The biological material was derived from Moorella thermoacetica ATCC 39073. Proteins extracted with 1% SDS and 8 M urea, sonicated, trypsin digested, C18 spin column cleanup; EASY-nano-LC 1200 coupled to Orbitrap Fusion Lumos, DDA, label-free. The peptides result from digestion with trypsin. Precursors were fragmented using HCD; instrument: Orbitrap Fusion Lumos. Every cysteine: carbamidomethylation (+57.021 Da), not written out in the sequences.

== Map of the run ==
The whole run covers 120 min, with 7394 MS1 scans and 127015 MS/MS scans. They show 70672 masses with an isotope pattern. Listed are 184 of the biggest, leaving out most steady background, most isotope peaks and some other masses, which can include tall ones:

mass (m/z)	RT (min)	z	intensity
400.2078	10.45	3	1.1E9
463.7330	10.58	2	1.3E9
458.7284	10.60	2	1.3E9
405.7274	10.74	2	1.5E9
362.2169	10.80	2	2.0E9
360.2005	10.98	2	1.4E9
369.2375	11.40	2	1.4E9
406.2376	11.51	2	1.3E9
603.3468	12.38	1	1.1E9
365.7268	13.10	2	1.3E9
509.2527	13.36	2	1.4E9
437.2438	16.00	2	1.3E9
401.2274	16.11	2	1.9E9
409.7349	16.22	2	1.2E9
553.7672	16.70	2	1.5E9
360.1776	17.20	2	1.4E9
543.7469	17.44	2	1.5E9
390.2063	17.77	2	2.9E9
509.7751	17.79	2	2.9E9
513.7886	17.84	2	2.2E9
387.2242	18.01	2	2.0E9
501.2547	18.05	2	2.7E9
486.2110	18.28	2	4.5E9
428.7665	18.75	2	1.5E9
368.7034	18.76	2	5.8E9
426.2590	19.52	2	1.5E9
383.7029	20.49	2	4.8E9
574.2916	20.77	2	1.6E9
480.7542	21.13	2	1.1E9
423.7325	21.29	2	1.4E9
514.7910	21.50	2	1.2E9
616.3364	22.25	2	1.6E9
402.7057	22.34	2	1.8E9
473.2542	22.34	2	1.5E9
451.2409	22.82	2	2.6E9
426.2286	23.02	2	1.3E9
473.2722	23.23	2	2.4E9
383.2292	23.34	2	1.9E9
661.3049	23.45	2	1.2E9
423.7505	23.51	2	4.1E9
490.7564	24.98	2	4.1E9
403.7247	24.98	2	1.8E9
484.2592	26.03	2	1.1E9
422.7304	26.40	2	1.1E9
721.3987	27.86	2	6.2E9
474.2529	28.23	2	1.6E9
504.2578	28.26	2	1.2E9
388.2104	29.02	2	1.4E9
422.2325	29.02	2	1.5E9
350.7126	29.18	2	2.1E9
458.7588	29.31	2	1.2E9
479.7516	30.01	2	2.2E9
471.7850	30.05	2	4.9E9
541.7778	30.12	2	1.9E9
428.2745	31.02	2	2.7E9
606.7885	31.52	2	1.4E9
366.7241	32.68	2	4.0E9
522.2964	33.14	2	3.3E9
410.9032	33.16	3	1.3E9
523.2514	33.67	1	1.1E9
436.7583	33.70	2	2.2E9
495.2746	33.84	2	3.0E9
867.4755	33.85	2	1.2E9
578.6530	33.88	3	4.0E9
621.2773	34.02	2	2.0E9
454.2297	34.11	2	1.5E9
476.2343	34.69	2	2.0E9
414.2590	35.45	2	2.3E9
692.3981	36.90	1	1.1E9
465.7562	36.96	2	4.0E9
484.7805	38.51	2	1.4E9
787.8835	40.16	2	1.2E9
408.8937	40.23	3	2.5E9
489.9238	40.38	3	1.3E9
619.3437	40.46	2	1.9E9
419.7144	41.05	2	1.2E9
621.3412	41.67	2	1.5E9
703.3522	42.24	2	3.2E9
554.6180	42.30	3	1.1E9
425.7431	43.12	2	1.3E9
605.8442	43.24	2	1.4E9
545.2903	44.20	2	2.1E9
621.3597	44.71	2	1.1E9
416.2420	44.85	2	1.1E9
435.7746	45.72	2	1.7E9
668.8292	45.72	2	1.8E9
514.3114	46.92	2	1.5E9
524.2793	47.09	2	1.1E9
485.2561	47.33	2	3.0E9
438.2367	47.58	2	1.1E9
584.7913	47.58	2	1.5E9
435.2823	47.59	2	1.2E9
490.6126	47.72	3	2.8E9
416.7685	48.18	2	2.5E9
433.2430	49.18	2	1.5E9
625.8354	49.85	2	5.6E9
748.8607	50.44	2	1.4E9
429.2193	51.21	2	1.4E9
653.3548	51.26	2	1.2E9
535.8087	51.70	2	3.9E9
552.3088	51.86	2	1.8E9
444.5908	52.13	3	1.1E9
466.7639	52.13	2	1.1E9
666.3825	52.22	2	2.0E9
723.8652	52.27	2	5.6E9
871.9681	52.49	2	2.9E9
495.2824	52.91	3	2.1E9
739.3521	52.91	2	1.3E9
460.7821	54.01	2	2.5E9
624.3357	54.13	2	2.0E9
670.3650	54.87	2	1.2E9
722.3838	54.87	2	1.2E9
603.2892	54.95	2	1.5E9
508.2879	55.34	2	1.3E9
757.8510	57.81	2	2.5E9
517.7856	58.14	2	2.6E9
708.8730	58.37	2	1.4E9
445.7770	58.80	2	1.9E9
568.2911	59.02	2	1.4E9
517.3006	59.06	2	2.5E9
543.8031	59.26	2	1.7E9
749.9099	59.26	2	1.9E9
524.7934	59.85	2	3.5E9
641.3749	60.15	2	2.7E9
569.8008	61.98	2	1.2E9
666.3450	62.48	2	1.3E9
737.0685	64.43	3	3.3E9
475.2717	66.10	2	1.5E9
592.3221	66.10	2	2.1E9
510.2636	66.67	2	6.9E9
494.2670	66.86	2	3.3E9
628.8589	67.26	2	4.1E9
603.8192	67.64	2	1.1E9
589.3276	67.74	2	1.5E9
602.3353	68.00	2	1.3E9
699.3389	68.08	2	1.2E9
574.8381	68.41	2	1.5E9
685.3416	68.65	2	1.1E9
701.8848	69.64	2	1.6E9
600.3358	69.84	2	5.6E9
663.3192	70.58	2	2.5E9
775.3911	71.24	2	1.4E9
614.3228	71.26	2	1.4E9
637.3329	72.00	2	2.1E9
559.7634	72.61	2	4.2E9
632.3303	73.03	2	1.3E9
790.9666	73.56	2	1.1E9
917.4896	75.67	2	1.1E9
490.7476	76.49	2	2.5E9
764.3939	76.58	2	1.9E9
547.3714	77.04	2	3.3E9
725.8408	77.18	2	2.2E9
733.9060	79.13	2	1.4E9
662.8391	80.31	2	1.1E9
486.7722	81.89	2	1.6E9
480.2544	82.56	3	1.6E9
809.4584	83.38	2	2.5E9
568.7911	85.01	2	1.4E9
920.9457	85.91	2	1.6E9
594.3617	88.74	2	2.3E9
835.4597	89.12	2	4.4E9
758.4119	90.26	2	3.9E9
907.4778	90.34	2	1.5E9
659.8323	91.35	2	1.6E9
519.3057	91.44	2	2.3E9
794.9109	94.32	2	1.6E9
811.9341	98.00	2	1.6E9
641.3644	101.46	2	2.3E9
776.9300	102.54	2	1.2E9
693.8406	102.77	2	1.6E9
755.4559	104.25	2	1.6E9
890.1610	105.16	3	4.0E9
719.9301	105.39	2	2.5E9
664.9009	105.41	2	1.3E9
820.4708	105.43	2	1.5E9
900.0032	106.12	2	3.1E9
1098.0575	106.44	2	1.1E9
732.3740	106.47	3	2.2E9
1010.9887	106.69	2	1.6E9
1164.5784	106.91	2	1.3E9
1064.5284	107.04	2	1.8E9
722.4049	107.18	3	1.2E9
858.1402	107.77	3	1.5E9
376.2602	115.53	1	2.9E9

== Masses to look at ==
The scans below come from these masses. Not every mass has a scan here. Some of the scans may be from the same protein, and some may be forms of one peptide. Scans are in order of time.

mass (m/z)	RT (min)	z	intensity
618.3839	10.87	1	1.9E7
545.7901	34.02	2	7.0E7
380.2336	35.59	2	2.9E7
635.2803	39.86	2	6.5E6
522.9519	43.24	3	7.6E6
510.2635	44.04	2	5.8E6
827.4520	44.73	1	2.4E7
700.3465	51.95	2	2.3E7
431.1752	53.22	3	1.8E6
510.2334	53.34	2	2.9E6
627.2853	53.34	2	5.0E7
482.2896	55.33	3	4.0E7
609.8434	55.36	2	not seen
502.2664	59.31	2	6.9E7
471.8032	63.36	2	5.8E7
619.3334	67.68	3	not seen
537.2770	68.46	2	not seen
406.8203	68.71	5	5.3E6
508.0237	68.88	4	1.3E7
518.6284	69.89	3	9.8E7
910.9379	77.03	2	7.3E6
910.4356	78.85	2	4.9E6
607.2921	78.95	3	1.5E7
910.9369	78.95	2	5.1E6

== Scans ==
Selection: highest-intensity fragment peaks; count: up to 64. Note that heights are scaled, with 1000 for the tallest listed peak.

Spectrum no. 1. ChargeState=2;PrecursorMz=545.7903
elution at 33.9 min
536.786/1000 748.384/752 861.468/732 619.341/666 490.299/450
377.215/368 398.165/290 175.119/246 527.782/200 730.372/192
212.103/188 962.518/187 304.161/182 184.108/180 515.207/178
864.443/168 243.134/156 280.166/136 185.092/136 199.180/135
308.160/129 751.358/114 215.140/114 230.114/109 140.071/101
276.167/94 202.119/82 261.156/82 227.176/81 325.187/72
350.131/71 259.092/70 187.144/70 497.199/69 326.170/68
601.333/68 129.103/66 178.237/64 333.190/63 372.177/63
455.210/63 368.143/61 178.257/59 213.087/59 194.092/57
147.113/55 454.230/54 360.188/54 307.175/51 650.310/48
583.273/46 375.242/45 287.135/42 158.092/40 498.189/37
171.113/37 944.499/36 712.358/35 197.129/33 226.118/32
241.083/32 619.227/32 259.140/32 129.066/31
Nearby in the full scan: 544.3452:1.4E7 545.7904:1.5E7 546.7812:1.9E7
Ions assigned:
y1: 175.119
y2: 276.167
y3: 377.215
y4: 490.299
y5: 619.341
y6: 748.384
y7: 861.468
y8: 962.518
b2: 230.114
y1-NH3: 158.092
y2-NH3: 259.140
y3-NH3: 360.188
y5-H2O: 601.333
y6-H2O: 730.372
y8-H2O: 944.499
b2-H2O: 212.103
b2-NH3: 213.087
b3-H2O: 325.187
b3-NH3: 326.170
b4-H2O: 454.230
b4-NH3: 455.210
b5-H2O: 583.273
a2: 202.119
p-H2O 2+: 536.786
TL-CO internal: 187.144
TL-H2O internal: 197.129
TL internal: 215.140
EE-H2O internal: 241.083
LE internal: 243.134
EE internal: 259.092
LEE internal: 372.177
Assignment: QTLEEITTR [99%]

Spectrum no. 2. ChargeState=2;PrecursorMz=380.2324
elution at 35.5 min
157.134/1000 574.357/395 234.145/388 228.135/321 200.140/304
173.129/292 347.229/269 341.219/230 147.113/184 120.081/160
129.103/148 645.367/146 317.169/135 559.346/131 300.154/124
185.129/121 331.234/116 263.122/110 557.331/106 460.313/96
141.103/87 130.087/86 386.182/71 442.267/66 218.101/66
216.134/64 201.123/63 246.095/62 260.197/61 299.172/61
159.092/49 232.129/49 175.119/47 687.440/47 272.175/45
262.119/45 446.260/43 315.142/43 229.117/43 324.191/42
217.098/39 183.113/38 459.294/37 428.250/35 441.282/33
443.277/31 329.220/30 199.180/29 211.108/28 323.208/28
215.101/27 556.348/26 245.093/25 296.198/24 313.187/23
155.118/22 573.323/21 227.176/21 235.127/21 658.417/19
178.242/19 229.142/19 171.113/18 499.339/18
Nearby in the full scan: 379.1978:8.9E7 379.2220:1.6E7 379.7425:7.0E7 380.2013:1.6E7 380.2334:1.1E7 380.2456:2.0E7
Ions assigned:
y1: 147.113
y2: 260.197
y3: 331.234
y4: 446.260
y5: 559.346
y6: 658.417
b2: 201.123
y1-H2O: 129.103
y1-NH3: 130.087
y4-H2O: 428.250
b2-H2O: 183.113
b3-H2O: 296.198
a2: 173.129
Assignment: TVIDALK [85%]
Likely co-fragmented peptide: AINLLSK [z=2] - b2 185.129, y2 234.145, b3 299.172, y3 347.229, y4 460.313, y5 574.357, y6 687.440

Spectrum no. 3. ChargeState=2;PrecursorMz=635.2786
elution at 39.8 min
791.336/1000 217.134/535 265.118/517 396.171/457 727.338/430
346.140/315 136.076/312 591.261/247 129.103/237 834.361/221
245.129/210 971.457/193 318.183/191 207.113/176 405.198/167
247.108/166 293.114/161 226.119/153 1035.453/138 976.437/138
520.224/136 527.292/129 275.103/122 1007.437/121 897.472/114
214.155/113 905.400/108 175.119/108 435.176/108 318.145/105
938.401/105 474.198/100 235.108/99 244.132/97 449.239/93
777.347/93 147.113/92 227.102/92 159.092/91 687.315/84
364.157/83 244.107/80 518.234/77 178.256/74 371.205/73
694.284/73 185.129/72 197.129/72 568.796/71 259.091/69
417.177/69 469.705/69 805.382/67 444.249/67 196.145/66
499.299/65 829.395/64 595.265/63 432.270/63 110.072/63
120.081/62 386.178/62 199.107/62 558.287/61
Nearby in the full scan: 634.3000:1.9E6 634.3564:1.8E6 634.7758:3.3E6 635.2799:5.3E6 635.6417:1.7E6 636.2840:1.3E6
Ions assigned:
y3: 405.198
y4: 520.224
y5: 591.261
y6: 777.347
y7: 834.361
y8: 905.400
y9: 976.437
b2: 293.114
y2-H2O: 259.091
b2-H2O: 275.103
b3-H2O: 346.140
b4-H2O: 417.177
b5-H2O: 474.198
a2: 265.118
immonium Y: 136.076
immonium W: 159.092
Assignment: EYAAGWADKEE picked at isotope +1 [90%] or YAPFPEEM(+15.99)NR [5%]
The fragments do not clearly separate these candidates.
Likely co-fragmented peptide: RVDGVYDSDPEINPEAK [z=3] - y1 147.113, b3 371.205, b5 527.292, y5 558.287, b7 805.382, y8 897.472, b9 1007.437

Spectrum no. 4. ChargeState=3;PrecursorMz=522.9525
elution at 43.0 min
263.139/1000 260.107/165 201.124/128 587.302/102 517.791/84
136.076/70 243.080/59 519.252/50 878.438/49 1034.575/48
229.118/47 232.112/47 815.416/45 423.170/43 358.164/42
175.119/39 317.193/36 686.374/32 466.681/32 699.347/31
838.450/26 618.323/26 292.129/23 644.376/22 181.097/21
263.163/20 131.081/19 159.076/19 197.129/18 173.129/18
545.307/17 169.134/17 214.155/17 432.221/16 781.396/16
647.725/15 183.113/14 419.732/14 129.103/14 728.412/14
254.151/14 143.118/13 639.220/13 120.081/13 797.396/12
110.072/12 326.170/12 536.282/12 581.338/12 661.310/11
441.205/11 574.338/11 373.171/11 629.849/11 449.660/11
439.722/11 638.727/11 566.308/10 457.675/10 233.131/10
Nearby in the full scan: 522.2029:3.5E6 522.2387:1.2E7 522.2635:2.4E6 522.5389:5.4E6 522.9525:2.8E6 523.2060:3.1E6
Ions assigned:
y1: 175.119
y5: 545.307
y6: 644.376
y8: 838.450
y8 2+: 419.732
y10: 1034.575
y10 2+: 517.791
y11 2+: 574.338
b2: 292.129
y12-NH3 2+: 629.849
immonium H: 110.072
immonium Y: 136.076
Assignment: YQQIPVGHVEAGLR [85%]

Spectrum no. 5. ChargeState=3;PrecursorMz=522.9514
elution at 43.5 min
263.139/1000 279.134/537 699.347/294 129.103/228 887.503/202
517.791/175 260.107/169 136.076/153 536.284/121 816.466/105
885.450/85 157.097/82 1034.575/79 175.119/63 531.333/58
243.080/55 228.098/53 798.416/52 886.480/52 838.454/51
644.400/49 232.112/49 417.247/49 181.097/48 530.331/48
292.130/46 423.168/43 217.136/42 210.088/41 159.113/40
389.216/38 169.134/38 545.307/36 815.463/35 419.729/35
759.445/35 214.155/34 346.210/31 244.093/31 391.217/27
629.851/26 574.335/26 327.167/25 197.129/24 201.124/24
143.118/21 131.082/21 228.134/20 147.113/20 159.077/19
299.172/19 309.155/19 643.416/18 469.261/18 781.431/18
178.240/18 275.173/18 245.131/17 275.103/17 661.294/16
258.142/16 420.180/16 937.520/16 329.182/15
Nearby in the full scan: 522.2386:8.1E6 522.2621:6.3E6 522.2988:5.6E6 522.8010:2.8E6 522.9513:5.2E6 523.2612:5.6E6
Same precursor as scan 4. The peaks in common include scan 4's b2, y1, y5, y8, y8 2+, y10, y10 2+ and y11 2+.
Ions assigned:
y1: 175.119
y5: 545.307
y7: 781.431
y7 2+: 391.217
y8: 838.454
y8 2+: 419.729
y9: 937.520
y9 2+: 469.261
y10: 1034.575
y10 2+: 517.791
y11 2+: 574.335
b2: 292.130
y12-NH3 2+: 629.851
b2-NH3: 275.103
immonium Y: 136.076
Assignment: YQQIPVGHVEAGLR [99%]

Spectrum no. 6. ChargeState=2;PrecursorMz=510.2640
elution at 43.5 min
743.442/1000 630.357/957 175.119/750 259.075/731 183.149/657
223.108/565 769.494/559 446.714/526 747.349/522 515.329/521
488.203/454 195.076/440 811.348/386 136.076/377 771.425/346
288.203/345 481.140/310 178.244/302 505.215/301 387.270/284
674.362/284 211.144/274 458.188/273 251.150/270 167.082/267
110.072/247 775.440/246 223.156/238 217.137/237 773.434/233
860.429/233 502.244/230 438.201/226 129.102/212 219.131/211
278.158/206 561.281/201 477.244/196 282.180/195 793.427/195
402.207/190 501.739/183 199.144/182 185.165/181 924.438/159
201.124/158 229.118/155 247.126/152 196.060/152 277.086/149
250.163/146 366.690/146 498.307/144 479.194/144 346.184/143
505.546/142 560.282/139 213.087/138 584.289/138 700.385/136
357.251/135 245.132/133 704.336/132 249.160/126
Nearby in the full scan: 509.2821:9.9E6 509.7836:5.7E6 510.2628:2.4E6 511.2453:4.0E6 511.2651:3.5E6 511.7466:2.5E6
Ions assigned:
y1: 175.119
y2: 288.203
y3: 387.270
y4: 515.329
y5: 630.357
y6: 743.442
b2: 277.086
y4-NH3: 498.307
b2-CH4SO: 213.087
b2-H2O: 259.075
Assignment: EM(+15.99)LDQVLR [99%]

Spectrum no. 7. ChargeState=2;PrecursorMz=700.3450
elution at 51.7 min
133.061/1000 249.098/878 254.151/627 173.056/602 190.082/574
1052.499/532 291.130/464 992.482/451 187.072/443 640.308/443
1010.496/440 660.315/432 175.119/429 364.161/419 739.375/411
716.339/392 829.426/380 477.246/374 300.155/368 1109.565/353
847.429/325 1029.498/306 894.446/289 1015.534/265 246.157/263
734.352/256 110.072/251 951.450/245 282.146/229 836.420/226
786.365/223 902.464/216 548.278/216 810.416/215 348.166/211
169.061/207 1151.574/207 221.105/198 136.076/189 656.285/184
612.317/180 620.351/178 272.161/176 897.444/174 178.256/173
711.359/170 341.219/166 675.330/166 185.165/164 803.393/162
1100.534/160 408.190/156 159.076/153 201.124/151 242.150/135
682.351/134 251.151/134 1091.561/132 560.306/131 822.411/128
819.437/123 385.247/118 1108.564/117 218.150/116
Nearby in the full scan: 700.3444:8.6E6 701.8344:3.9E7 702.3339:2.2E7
Ions assigned:
y1: 133.061
y2: 190.082
y3: 291.130
y9: 1029.498
y10: 1100.534
b2: 187.072
b3: 300.155
b7: 734.352
b8: 847.429
b9: 1010.496
b10: 1109.565
y2-NH3: 173.056
b2-H2O: 169.061
b3-H2O: 282.146
b7-H2O: 716.339
b8-H2O: 829.426
b9-H2O: 992.482
b10-H2O: 1091.561
a2: 159.076
a3: 272.161
a8: 819.437
VT internal: 201.124
GIA internal: 242.150
HI internal: 251.151
PEH internal: 364.161
PEHI internal: 477.246
PEHIY internal: 640.308
PEHIYV internal: 739.375
immonium H: 110.072
immonium Y: 136.076
Assignment: EGIAPEHIYVTGN [99%]

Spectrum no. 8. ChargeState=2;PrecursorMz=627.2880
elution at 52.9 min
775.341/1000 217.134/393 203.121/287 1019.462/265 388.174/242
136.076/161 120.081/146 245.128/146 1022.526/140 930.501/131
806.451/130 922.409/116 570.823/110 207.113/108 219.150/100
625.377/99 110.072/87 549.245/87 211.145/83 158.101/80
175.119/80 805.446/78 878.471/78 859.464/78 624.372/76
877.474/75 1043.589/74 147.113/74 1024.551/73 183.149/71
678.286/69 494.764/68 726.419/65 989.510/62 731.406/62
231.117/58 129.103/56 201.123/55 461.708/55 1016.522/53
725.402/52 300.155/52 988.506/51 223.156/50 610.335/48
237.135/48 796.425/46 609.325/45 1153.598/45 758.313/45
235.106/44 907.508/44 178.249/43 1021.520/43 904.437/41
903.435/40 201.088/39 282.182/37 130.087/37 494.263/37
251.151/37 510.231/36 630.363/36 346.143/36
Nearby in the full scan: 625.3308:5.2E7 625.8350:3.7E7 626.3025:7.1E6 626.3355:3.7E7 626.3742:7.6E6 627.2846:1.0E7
Ions assigned:
y1: 175.119
y4: 549.245
y5: 678.286
y6: 775.341
y6 2+: 388.174
y7: 922.409
y7 2+: 461.708
y8: 1019.462
y8 2+: 510.231
b2: 235.106
y6-NH3: 758.313
a2: 207.113
immonium F: 120.081
immonium Y: 136.076
Assignment: YAPFPEEMNR [99%]

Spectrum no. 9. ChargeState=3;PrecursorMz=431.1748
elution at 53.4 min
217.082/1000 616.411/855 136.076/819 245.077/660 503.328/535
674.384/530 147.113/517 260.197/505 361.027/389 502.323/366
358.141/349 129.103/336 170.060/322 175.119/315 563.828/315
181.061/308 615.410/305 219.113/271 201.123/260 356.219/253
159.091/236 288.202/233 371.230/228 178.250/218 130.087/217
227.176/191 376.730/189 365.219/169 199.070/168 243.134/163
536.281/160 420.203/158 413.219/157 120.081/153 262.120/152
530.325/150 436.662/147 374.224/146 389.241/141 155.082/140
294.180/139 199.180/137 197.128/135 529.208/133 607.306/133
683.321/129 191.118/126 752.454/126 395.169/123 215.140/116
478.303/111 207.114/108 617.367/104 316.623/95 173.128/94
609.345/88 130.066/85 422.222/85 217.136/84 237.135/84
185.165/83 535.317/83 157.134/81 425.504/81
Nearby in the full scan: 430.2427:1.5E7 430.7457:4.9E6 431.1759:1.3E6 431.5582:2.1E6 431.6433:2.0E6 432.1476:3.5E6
Ions assigned: -
Assignment: unknown

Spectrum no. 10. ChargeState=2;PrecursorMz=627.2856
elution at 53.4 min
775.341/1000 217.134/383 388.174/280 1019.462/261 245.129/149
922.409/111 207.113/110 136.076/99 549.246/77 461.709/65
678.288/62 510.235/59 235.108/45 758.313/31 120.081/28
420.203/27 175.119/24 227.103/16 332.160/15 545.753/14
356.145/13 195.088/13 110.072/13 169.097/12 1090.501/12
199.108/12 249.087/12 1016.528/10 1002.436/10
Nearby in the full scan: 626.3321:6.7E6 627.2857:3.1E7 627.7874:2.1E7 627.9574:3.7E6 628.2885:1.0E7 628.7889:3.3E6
The same precursor as scan 8. The peaks in common include scan 8's y4, y5, y6, y6 2+, y7, y7 2+, y8 and y8 2+.
Ions assigned:
y1: 175.119
y3: 420.203
y4: 549.246
y5: 678.288
y6: 775.341
y6 2+: 388.174
y7: 922.409
y7 2+: 461.709
y8: 1019.462
y8 2+: 510.235
y9: 1090.501
y9 2+: 545.753
b2: 235.108
b3: 332.160
y6-NH3: 758.313
y8-NH3: 1002.436
a2: 207.113
AP internal: 169.097
PE-CO internal: 199.108
PF-CO internal: 217.134
PE internal: 227.103
PF internal: 245.129
PEE internal: 356.145
immonium F: 120.081
immonium Y: 136.076
Assignment: YAPFPEEMNR [99%]

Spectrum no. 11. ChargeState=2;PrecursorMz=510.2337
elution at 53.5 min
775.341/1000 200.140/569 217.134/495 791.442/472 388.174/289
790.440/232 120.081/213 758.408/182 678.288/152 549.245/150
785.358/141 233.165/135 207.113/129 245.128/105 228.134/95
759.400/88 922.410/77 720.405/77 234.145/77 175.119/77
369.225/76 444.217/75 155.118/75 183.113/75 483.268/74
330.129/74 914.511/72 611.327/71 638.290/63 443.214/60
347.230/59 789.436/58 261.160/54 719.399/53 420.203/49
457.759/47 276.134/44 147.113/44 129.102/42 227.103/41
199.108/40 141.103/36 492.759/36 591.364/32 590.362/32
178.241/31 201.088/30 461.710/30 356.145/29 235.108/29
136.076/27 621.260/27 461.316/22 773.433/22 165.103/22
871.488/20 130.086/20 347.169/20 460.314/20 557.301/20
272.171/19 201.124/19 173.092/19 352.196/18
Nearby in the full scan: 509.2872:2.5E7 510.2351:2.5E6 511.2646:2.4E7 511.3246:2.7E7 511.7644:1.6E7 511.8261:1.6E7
Compared with scan 10, the neutral mass is about 234.10 Da lighter. The two peak together, so the shorter may have broken off the longer in the ion source. Shared peaks include scan 10's y1, y3, y4, y5, y6, y6 2+, y7 and y7 2+.
Ions assigned:
y1: 175.119
y3: 420.203
y4: 549.245
y5: 678.288
y6: 775.341
y6 2+: 388.174
y7: 922.410
y7 2+: 461.710
b2: 245.128
a2: 217.134
PE-CO internal: 199.108
PE internal: 227.103
PEE internal: 356.145
immonium F: 120.081
Assignment: PFPEEMNR [99%]

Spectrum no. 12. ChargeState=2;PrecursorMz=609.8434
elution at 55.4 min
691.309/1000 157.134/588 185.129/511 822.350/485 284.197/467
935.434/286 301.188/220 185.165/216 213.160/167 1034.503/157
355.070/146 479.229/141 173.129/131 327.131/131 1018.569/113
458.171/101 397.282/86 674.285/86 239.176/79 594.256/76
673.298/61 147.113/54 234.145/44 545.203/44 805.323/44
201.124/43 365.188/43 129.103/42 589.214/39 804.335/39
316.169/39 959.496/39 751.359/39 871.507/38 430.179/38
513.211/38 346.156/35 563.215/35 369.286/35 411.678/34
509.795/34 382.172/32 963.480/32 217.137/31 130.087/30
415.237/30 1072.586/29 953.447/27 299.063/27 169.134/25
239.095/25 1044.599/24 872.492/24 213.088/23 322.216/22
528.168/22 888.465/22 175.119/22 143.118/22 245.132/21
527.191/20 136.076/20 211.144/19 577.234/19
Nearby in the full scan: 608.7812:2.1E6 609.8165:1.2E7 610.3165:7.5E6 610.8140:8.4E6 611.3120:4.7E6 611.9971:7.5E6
Ions assigned:
y1: 147.113
y8: 871.507
y9: 1018.569
y9 2+: 509.795
b2: 201.124
b8: 888.465
b9: 959.496
b10: 1072.586
y1-H2O: 129.103
y1-NH3: 130.087
a2: 173.129
Assignment: TVFGTRPEAIK [40%]

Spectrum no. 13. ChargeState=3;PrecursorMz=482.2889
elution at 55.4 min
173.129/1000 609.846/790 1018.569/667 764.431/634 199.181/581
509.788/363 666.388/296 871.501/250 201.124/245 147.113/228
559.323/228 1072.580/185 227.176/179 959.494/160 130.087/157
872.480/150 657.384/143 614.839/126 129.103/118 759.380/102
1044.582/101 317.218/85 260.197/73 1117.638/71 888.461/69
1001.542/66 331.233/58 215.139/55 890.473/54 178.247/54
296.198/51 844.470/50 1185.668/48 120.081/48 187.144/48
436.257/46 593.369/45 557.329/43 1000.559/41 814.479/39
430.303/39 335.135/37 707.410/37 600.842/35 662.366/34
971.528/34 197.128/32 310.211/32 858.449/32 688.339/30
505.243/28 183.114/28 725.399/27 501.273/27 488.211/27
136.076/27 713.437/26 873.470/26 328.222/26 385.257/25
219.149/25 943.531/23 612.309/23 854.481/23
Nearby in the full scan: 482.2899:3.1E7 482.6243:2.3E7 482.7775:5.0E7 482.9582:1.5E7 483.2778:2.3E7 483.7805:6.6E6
Ions assigned:
y1: 147.113
y2: 260.197
y3: 331.233
y5: 557.329
y6: 713.437
y7: 814.479
y8: 871.501
y8 2+: 436.257
y9: 1018.569
y9 2+: 509.788
y10: 1117.638
y10 2+: 559.323
y11 2+: 609.846
y12 2+: 666.388
b2: 227.176
b3: 328.222
b11: 1185.668
y1-H2O: 129.103
y1-NH3: 130.087
y8-NH3: 854.481
y9-H2O: 1000.559
y9-NH3: 1001.542
y9-NH3 2+: 501.273
y11-H2O 2+: 600.842
y12-H2O 2+: 657.384
b3-H2O: 310.211
a2: 199.181
LT-CO internal: 187.144
LT-H2O internal: 197.128
LT internal: 215.139
immonium F: 120.081
Assignment: ILTVFGTRPEAIK [99%]
Likely co-fragmented peptide: SLGNYIGIK [z=2] - b2 201.124, y3 317.218, y4 430.303, y5 593.369, y6 707.410, y7 764.431

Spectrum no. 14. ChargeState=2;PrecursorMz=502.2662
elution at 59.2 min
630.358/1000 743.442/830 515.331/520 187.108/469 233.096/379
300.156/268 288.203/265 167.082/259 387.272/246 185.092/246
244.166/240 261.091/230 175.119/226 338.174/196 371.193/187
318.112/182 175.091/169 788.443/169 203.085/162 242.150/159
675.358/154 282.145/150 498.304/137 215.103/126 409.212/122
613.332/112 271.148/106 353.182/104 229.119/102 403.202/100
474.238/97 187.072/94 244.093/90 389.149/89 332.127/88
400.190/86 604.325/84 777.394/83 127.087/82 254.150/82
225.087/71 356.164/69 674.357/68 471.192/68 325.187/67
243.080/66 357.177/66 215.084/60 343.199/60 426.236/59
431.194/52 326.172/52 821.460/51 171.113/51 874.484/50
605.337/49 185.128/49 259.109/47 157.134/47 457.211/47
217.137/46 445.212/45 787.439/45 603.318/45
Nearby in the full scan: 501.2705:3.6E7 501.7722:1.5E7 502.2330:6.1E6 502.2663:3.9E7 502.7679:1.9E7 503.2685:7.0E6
Relative to scan 6, this peptide measures about 16.00 Da lighter. Recurring here: that scan's y1, y2, y3, y4, y5 and y6. Moved by the same mass: that scan's b2 to 261.091.
Ions assigned:
y1: 175.119
y2: 288.203
y3: 387.272
y4: 515.331
y5: 630.358
y6: 743.442
y7: 874.484
b2: 261.091
y4-NH3: 498.304
y5-NH3: 613.332
b2-H2O: 243.080
b3-H2O: 356.164
b4-H2O: 471.192
a2: 233.096
LD internal: 229.119
DQ internal: 244.093
LDQ internal: 357.177
Assignment: EMLDQVLR [99%]

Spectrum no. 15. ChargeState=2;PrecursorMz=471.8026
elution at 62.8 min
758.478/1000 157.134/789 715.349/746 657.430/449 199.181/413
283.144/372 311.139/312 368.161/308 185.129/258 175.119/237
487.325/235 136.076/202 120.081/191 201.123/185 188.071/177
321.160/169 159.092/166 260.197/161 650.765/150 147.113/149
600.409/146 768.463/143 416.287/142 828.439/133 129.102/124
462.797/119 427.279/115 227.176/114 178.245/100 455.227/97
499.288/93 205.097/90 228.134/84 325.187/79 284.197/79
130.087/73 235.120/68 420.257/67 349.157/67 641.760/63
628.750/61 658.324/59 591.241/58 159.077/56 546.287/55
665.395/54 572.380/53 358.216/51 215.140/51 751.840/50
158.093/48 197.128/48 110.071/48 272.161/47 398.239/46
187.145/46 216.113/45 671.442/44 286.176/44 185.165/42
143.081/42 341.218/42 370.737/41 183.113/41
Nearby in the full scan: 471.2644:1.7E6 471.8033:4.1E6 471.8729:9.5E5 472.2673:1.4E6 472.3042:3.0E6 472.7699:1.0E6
Ions assigned:
y1: 147.113
y2: 260.197
y4: 416.287
y5: 487.325
y6: 600.409
y7: 657.430
y8: 758.478
b2: 185.129
b3: 286.176
y1-H2O: 129.102
y1-NH3: 130.087
y8-H2O 2+: 370.737
y9-H2O 2+: 427.279
b4-H2O: 325.187
b8-H2O: 665.395
a2: 157.134
p-H2O 2+: 462.797
AGV internal: 228.134
LTG internal: 272.161
LAGV internal: 341.218
Assignment: ALTGLAGVLK [99%]

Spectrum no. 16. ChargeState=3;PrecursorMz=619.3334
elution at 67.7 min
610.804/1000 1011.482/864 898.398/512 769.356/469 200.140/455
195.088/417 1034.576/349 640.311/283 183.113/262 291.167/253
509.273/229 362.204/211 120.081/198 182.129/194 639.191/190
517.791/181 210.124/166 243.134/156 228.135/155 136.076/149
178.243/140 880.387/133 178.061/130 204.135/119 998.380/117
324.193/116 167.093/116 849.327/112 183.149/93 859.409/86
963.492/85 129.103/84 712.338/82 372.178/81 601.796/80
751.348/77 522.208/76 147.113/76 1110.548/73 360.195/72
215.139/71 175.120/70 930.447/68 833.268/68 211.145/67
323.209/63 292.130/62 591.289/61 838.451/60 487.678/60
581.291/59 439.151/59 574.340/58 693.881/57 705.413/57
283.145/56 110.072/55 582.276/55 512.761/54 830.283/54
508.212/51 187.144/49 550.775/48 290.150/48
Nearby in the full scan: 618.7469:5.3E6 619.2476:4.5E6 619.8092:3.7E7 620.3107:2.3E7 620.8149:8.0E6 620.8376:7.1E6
Against scan 4, this peptide measures about 289.14 Da heavier. Recurring here: scan 4's y1, y8, y10, y10 2+ and y11 2+.
Ions assigned:
y1: 175.120
y8: 838.451
y10: 1034.576
y10 2+: 517.791
y11 2+: 574.340
b3: 290.150
y10-NH3 2+: 509.273
y13-NH3 2+: 693.881
immonium H: 110.072
immonium F: 120.081
immonium Y: 136.076
Assignment: AAFYQQIPVGHVEAGLR [50%]

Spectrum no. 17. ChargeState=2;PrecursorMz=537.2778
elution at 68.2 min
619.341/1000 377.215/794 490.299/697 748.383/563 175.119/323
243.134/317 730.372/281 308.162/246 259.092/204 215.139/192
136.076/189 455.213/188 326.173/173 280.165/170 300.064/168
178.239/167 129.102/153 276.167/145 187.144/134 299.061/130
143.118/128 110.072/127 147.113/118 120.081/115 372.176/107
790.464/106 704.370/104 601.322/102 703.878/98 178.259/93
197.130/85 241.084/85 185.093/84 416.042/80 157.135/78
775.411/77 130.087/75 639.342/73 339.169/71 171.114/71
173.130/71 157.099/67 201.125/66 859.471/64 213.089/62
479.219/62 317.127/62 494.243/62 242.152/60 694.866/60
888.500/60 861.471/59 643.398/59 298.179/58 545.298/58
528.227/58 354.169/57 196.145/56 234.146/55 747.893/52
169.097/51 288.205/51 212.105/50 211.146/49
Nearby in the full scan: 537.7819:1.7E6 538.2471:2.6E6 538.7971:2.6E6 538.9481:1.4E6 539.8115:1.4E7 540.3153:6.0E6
Compared with scan 1, this peptide measures about 17.03 Da lighter. Shared peaks include that scan's y1, y2, y3, y4, y5, y6 and y7. Shifted by that mass: that scan's b2 to 213.089.
Ions assigned:
y1: 175.119
y2: 276.167
y3: 377.215
y4: 490.299
y5: 619.341
y6: 748.383
y7: 861.471
b2: 213.089
b3: 326.173
b4: 455.213
y6-H2O: 730.372
b3-H2O: 308.162
a2: 185.093
a3: 298.179
TL-CO internal: 187.144
TL-H2O internal: 197.130
TL internal: 215.139
EE-H2O internal: 241.084
LE internal: 243.134
EE internal: 259.092
LEE-H2O internal: 354.169
LEE internal: 372.176
Assignment: (-17.03)-QTLEEITTR [99%]

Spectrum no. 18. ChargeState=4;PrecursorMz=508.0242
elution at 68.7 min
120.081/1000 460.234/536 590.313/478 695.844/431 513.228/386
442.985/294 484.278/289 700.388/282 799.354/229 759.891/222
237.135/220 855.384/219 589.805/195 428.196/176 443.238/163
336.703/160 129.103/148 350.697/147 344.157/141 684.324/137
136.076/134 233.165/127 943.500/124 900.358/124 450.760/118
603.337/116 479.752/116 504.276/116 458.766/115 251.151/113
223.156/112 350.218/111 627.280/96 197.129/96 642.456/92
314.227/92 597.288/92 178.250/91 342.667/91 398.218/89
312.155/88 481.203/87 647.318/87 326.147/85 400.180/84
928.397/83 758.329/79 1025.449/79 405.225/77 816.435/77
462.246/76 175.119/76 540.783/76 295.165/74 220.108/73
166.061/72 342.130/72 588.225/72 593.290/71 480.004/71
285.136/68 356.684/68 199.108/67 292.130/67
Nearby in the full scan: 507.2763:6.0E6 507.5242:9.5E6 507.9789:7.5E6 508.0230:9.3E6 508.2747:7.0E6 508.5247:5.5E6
Ions assigned:
y1: 175.119
y5 2+: 336.703
y7 2+: 450.760
y9 2+: 589.805
y10 2+: 647.318
y11 2+: 695.844
y12 2+: 759.891
y13 2+: 816.435
y14 3+: 590.313
y14 4+: 442.985
y15 4+: 479.752
b3: 398.218
a2: 233.165
immonium F: 120.081
immonium Y: 136.076
y14 4+ isotope: 443.238
y15 4+ isotope: 480.004
Assignment: LFHIKPDYDLDIMRPR [99%]
Likely co-fragmented peptide: FPGLHGMFDPEDSHPGMR [z=4] - y4 460.234, y6 684.324, y7 799.354, y8 928.397, y9 1025.449

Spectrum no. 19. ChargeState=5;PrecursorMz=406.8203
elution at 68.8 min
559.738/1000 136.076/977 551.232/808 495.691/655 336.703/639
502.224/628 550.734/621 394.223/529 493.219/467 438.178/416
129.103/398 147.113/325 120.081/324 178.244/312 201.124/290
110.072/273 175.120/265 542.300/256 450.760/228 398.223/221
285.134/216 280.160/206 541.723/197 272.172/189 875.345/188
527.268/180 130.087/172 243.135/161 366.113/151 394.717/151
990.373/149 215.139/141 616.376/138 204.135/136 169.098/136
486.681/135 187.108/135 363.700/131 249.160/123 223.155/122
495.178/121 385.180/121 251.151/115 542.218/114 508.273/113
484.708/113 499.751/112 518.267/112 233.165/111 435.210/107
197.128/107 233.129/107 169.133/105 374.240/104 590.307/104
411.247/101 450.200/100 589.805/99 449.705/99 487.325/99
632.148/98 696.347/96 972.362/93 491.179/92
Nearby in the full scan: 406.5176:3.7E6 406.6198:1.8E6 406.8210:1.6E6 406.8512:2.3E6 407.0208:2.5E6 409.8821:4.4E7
Ions assigned:
y1: 175.120
y2: 272.172
y4 2+: 280.160
y4 3+: 187.108
y5 2+: 336.703
y7 2+: 450.760
y8 2+: 508.273
y9 2+: 589.805
y14 3+: 590.307
b3: 398.223
y3-NH3: 411.247
a2: 233.165
PDYD internal: 491.179
immonium H: 110.072
immonium F: 120.081
immonium Y: 136.076
Assignment: LFHIKPDYDLDIMRPR picked at isotope +1 [99%]

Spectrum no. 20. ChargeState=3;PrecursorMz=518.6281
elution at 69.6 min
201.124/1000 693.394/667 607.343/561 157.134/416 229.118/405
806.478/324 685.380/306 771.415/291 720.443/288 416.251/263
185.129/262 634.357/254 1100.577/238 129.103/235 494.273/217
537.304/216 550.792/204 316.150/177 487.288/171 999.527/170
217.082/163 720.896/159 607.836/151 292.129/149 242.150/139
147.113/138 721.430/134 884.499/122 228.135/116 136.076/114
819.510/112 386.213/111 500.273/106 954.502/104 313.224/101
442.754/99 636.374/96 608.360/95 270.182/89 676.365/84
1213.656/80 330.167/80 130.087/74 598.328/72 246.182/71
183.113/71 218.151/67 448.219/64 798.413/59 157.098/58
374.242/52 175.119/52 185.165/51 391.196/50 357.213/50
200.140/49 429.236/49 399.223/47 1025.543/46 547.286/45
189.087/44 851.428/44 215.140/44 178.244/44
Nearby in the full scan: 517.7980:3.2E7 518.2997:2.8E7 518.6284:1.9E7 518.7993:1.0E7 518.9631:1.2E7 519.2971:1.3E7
Ions assigned:
y1: 147.113
y2: 218.151
y4: 416.251
y5: 487.288
y6: 634.357
y7: 771.415
y7 2+: 386.213
y8: 884.499
y8 2+: 442.754
y9: 999.527
y9 2+: 500.273
y10: 1100.577
y10 2+: 550.792
y11: 1213.656
y13 2+: 685.380
y14 2+: 720.896
b2: 185.129
b3: 242.150
y1-H2O: 129.103
y1-NH3: 130.087
y2-H2O: 200.140
y2-NH3: 201.124
y4-NH3: 399.223
y11-H2O 2+: 598.328
a2: 157.134
GV internal: 157.098
TD-CO internal: 189.087
LT internal: 215.140
TD internal: 217.082
AGV internal: 228.135
GVL internal: 270.182
LTD internal: 330.167
VLTD internal: 429.236
Assignment: LAGVLTDIHFAPTAK [99%]
Likely co-fragmented peptide: DLLGVYQVK [z=2] - b2 229.118, y2 246.182, y3 374.242, y4 537.304, y5 636.374, y6 693.394, y7 806.478

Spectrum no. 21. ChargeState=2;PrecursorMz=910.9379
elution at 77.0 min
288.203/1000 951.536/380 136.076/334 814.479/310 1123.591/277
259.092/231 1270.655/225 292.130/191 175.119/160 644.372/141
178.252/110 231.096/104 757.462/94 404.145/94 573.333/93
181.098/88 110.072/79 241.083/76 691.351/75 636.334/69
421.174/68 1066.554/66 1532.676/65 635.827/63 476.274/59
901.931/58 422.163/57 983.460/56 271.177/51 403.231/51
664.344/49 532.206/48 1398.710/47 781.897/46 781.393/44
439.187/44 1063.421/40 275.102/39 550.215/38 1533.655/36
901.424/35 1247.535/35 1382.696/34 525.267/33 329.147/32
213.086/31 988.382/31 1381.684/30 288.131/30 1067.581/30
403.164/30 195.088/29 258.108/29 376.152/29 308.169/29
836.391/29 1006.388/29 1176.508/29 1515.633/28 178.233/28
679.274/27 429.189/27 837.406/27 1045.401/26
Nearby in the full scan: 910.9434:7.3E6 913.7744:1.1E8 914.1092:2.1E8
Ions assigned:
y1: 175.119
y2: 288.203
y3: 403.231
y5: 573.333
y6: 644.372
y7: 757.462
y8: 814.479
y9: 951.536
y9 2+: 476.274
y10: 1066.554
y11: 1123.591
y12: 1270.655
y12 2+: 635.827
y13: 1398.710
y14 2+: 781.393
b2: 259.092
b3: 422.163
b4: 550.215
b8: 1006.388
b9: 1063.421
b9 2+: 532.206
b10: 1176.508
b11: 1247.535
b14: 1532.676
y2-NH3: 271.177
y10-NH3 2+: 525.267
y13-NH3: 1381.684
y13-NH3 2+: 691.351
y15-NH3 2+: 837.406
b2-H2O: 241.083
b3-H2O: 404.145
b5-H2O: 679.274
b8-H2O: 988.382
b9-H2O: 1045.401
b14-NH3: 1515.633
a2: 231.096
p-H2O 2+: 901.424
p-NH3 2+: 901.931
HG internal: 195.088
YQ internal: 292.130
EYQ-H2O internal: 403.164
EYQ internal: 421.174
immonium H: 110.072
immonium Y: 136.076
y12 2+ isotope: 636.334
y14 2+ isotope: 781.897
y13-NH3 isotope: 1382.696
Assignment: EEYQFGDHGLAGLDLR picked at isotope +1 [99%]

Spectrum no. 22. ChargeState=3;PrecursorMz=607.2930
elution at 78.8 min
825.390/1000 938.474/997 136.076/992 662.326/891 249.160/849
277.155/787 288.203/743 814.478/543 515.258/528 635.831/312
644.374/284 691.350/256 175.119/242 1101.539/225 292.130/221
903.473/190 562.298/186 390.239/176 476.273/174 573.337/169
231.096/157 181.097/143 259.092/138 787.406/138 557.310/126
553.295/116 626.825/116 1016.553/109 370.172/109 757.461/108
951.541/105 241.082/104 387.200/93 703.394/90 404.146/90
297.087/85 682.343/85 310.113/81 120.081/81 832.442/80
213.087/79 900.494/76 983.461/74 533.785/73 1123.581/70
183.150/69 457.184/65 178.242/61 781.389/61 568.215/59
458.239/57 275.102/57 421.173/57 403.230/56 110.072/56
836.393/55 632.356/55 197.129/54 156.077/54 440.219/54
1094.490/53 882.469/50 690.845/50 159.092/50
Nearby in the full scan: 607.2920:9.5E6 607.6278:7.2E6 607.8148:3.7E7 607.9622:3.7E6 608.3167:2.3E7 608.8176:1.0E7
Ions assigned:
y1: 175.119
y2: 288.203
y3: 403.230
y5: 573.337
y6: 644.374
y7: 757.461
y8: 814.478
y9: 951.541
y9 2+: 476.273
y10 2+: 533.785
y11: 1123.581
y11 2+: 562.298
y12 2+: 635.831
y14 2+: 781.389
b2: 259.092
y11-H2O 2+: 553.295
y12-H2O 2+: 626.825
y13-NH3 2+: 691.350
b2-H2O: 241.082
b3-H2O: 404.146
a2: 231.096
GDH internal: 310.113
EYQ internal: 421.173
FGDH internal: 457.184
immonium H: 110.072
immonium F: 120.081
immonium Y: 136.076
Assignment: EEYQFGDHGLAGLDLR [99%]
Likely co-fragmented peptide: IYLYFGAPDR [z=2] - b2 277.155, y3 387.200, b3 390.239, y4 458.239, y5 515.258, y6 662.326, y7 825.390, y8 938.474, y9 1101.539

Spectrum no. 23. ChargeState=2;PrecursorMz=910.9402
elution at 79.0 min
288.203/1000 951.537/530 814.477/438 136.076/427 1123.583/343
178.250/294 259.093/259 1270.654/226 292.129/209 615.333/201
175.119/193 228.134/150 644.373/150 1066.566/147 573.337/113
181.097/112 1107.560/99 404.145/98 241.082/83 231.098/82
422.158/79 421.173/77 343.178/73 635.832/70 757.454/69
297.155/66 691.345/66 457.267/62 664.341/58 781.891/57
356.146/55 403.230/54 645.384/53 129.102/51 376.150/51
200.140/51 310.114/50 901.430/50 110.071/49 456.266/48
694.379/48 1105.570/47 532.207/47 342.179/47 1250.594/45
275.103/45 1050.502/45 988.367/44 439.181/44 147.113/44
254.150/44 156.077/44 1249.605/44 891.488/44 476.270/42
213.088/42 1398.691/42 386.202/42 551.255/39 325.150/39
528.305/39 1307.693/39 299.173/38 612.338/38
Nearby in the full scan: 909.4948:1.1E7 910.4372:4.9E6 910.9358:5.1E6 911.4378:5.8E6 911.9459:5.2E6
Ions assigned:
y1: 175.119
y2: 288.203
y3: 403.230
y5: 573.337
y6: 644.373
y7: 757.454
y8: 814.477
y9: 951.537
y9 2+: 476.270
y10: 1066.566
y11: 1123.583
y12: 1270.654
y12 2+: 635.832
b2: 259.093
b3: 422.158
b9 2+: 532.207
y3-NH3: 386.202
y11-H2O: 1105.570
y13-NH3 2+: 691.345
b2-H2O: 241.082
b3-H2O: 404.145
b8-H2O: 988.367
a2: 231.098
p-H2O 2+: 901.430
YQ internal: 292.129
GLAG internal: 299.173
GDH internal: 310.114
EYQ internal: 421.173
immonium H: 110.071
immonium Y: 136.076
Assignment: EEYQFGDHGLAGLDLR picked at isotope +1 [99%]

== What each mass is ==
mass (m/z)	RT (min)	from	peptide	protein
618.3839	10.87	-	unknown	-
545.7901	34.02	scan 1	QTLEEITTR	UDP-N-acetylglucosamine 2-epimerase (non-hydrolyzing) (Q2RFX0)
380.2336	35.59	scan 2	TVIDALK	UDP-N-acetylglucosamine 2-epimerase (non-hydrolyzing) (Q2RFX0)
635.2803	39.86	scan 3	EYAAGWADKEE picked at isotope +1	dUTPase (Q2RJL5)
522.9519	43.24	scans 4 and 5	YQQIPVGHVEAGLR	UDP-N-acetylglucosamine 2-epimerase (non-hydrolyzing) (Q2RFX0)
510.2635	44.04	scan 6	EM(+15.99)LDQVLR	UDP-N-acetylglucosamine 2-epimerase (non-hydrolyzing) (Q2RFX0)
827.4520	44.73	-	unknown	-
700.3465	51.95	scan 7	EGIAPEHIYVTGN	UDP-N-acetylglucosamine 2-epimerase (non-hydrolyzing) (Q2RFX0)
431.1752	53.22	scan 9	unknown	-
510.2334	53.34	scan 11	PFPEEMNR	UDP-N-acetylglucosamine 2-epimerase (non-hydrolyzing) (Q2RFX0)
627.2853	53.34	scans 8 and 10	YAPFPEEMNR	UDP-N-acetylglucosamine 2-epimerase (non-hydrolyzing) (Q2RFX0)
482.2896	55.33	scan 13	ILTVFGTRPEAIK	UDP-N-acetylglucosamine 2-epimerase (non-hydrolyzing) (Q2RFX0)
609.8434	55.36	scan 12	TVFGTRPEAIK (only a guess)	UDP-N-acetylglucosamine 2-epimerase (non-hydrolyzing) (Q2RFX0), if the peptide is right
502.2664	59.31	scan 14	EMLDQVLR	UDP-N-acetylglucosamine 2-epimerase (non-hydrolyzing) (Q2RFX0)
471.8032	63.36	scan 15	ALTGLAGVLK	UDP-N-acetylglucosamine 2-epimerase (non-hydrolyzing) (Q2RFX0)
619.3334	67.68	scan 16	AAFYQQIPVGHVEAGLR (uncertain)	UDP-N-acetylglucosamine 2-epimerase (non-hydrolyzing) (Q2RFX0), if the peptide is right
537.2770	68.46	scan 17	(-17.03)-QTLEEITTR	UDP-N-acetylglucosamine 2-epimerase (non-hydrolyzing) (Q2RFX0)
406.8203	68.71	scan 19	LFHIKPDYDLDIMRPR picked at isotope +1	UDP-N-acetylglucosamine 2-epimerase (non-hydrolyzing) (Q2RFX0)
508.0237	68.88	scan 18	LFHIKPDYDLDIMRPR	UDP-N-acetylglucosamine 2-epimerase (non-hydrolyzing) (Q2RFX0)
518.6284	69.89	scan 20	LAGVLTDIHFAPTAK	UDP-N-acetylglucosamine 2-epimerase (non-hydrolyzing) (Q2RFX0)
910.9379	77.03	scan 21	EEYQFGDHGLAGLDLR picked at isotope +1	UDP-N-acetylglucosamine 2-epimerase (non-hydrolyzing) (Q2RFX0)
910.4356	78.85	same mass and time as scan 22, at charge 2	EEYQFGDHGLAGLDLR	UDP-N-acetylglucosamine 2-epimerase (non-hydrolyzing) (Q2RFX0)
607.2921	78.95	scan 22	EEYQFGDHGLAGLDLR	UDP-N-acetylglucosamine 2-epimerase (non-hydrolyzing) (Q2RFX0)
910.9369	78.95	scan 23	EEYQFGDHGLAGLDLR picked at isotope +1	UDP-N-acetylglucosamine 2-epimerase (non-hydrolyzing) (Q2RFX0)

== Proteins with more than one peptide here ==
- Scans 1, 2, 4, 5, 6, 7, 8, 10, 11, 13, 14, 15, 17, 18, 19, 20, 21, 22 and 23: 12 peptides of UDP-N-acetylglucosamine 2-epimerase (non-hydrolyzing) (Moth_2387, Q2RFX0). These scans cover residues 6-18, 45-87, 112-125, 130-139, 141-155, 163-182 and 187-202 of its 391 residues. Scans 12 and 16 may belong here too.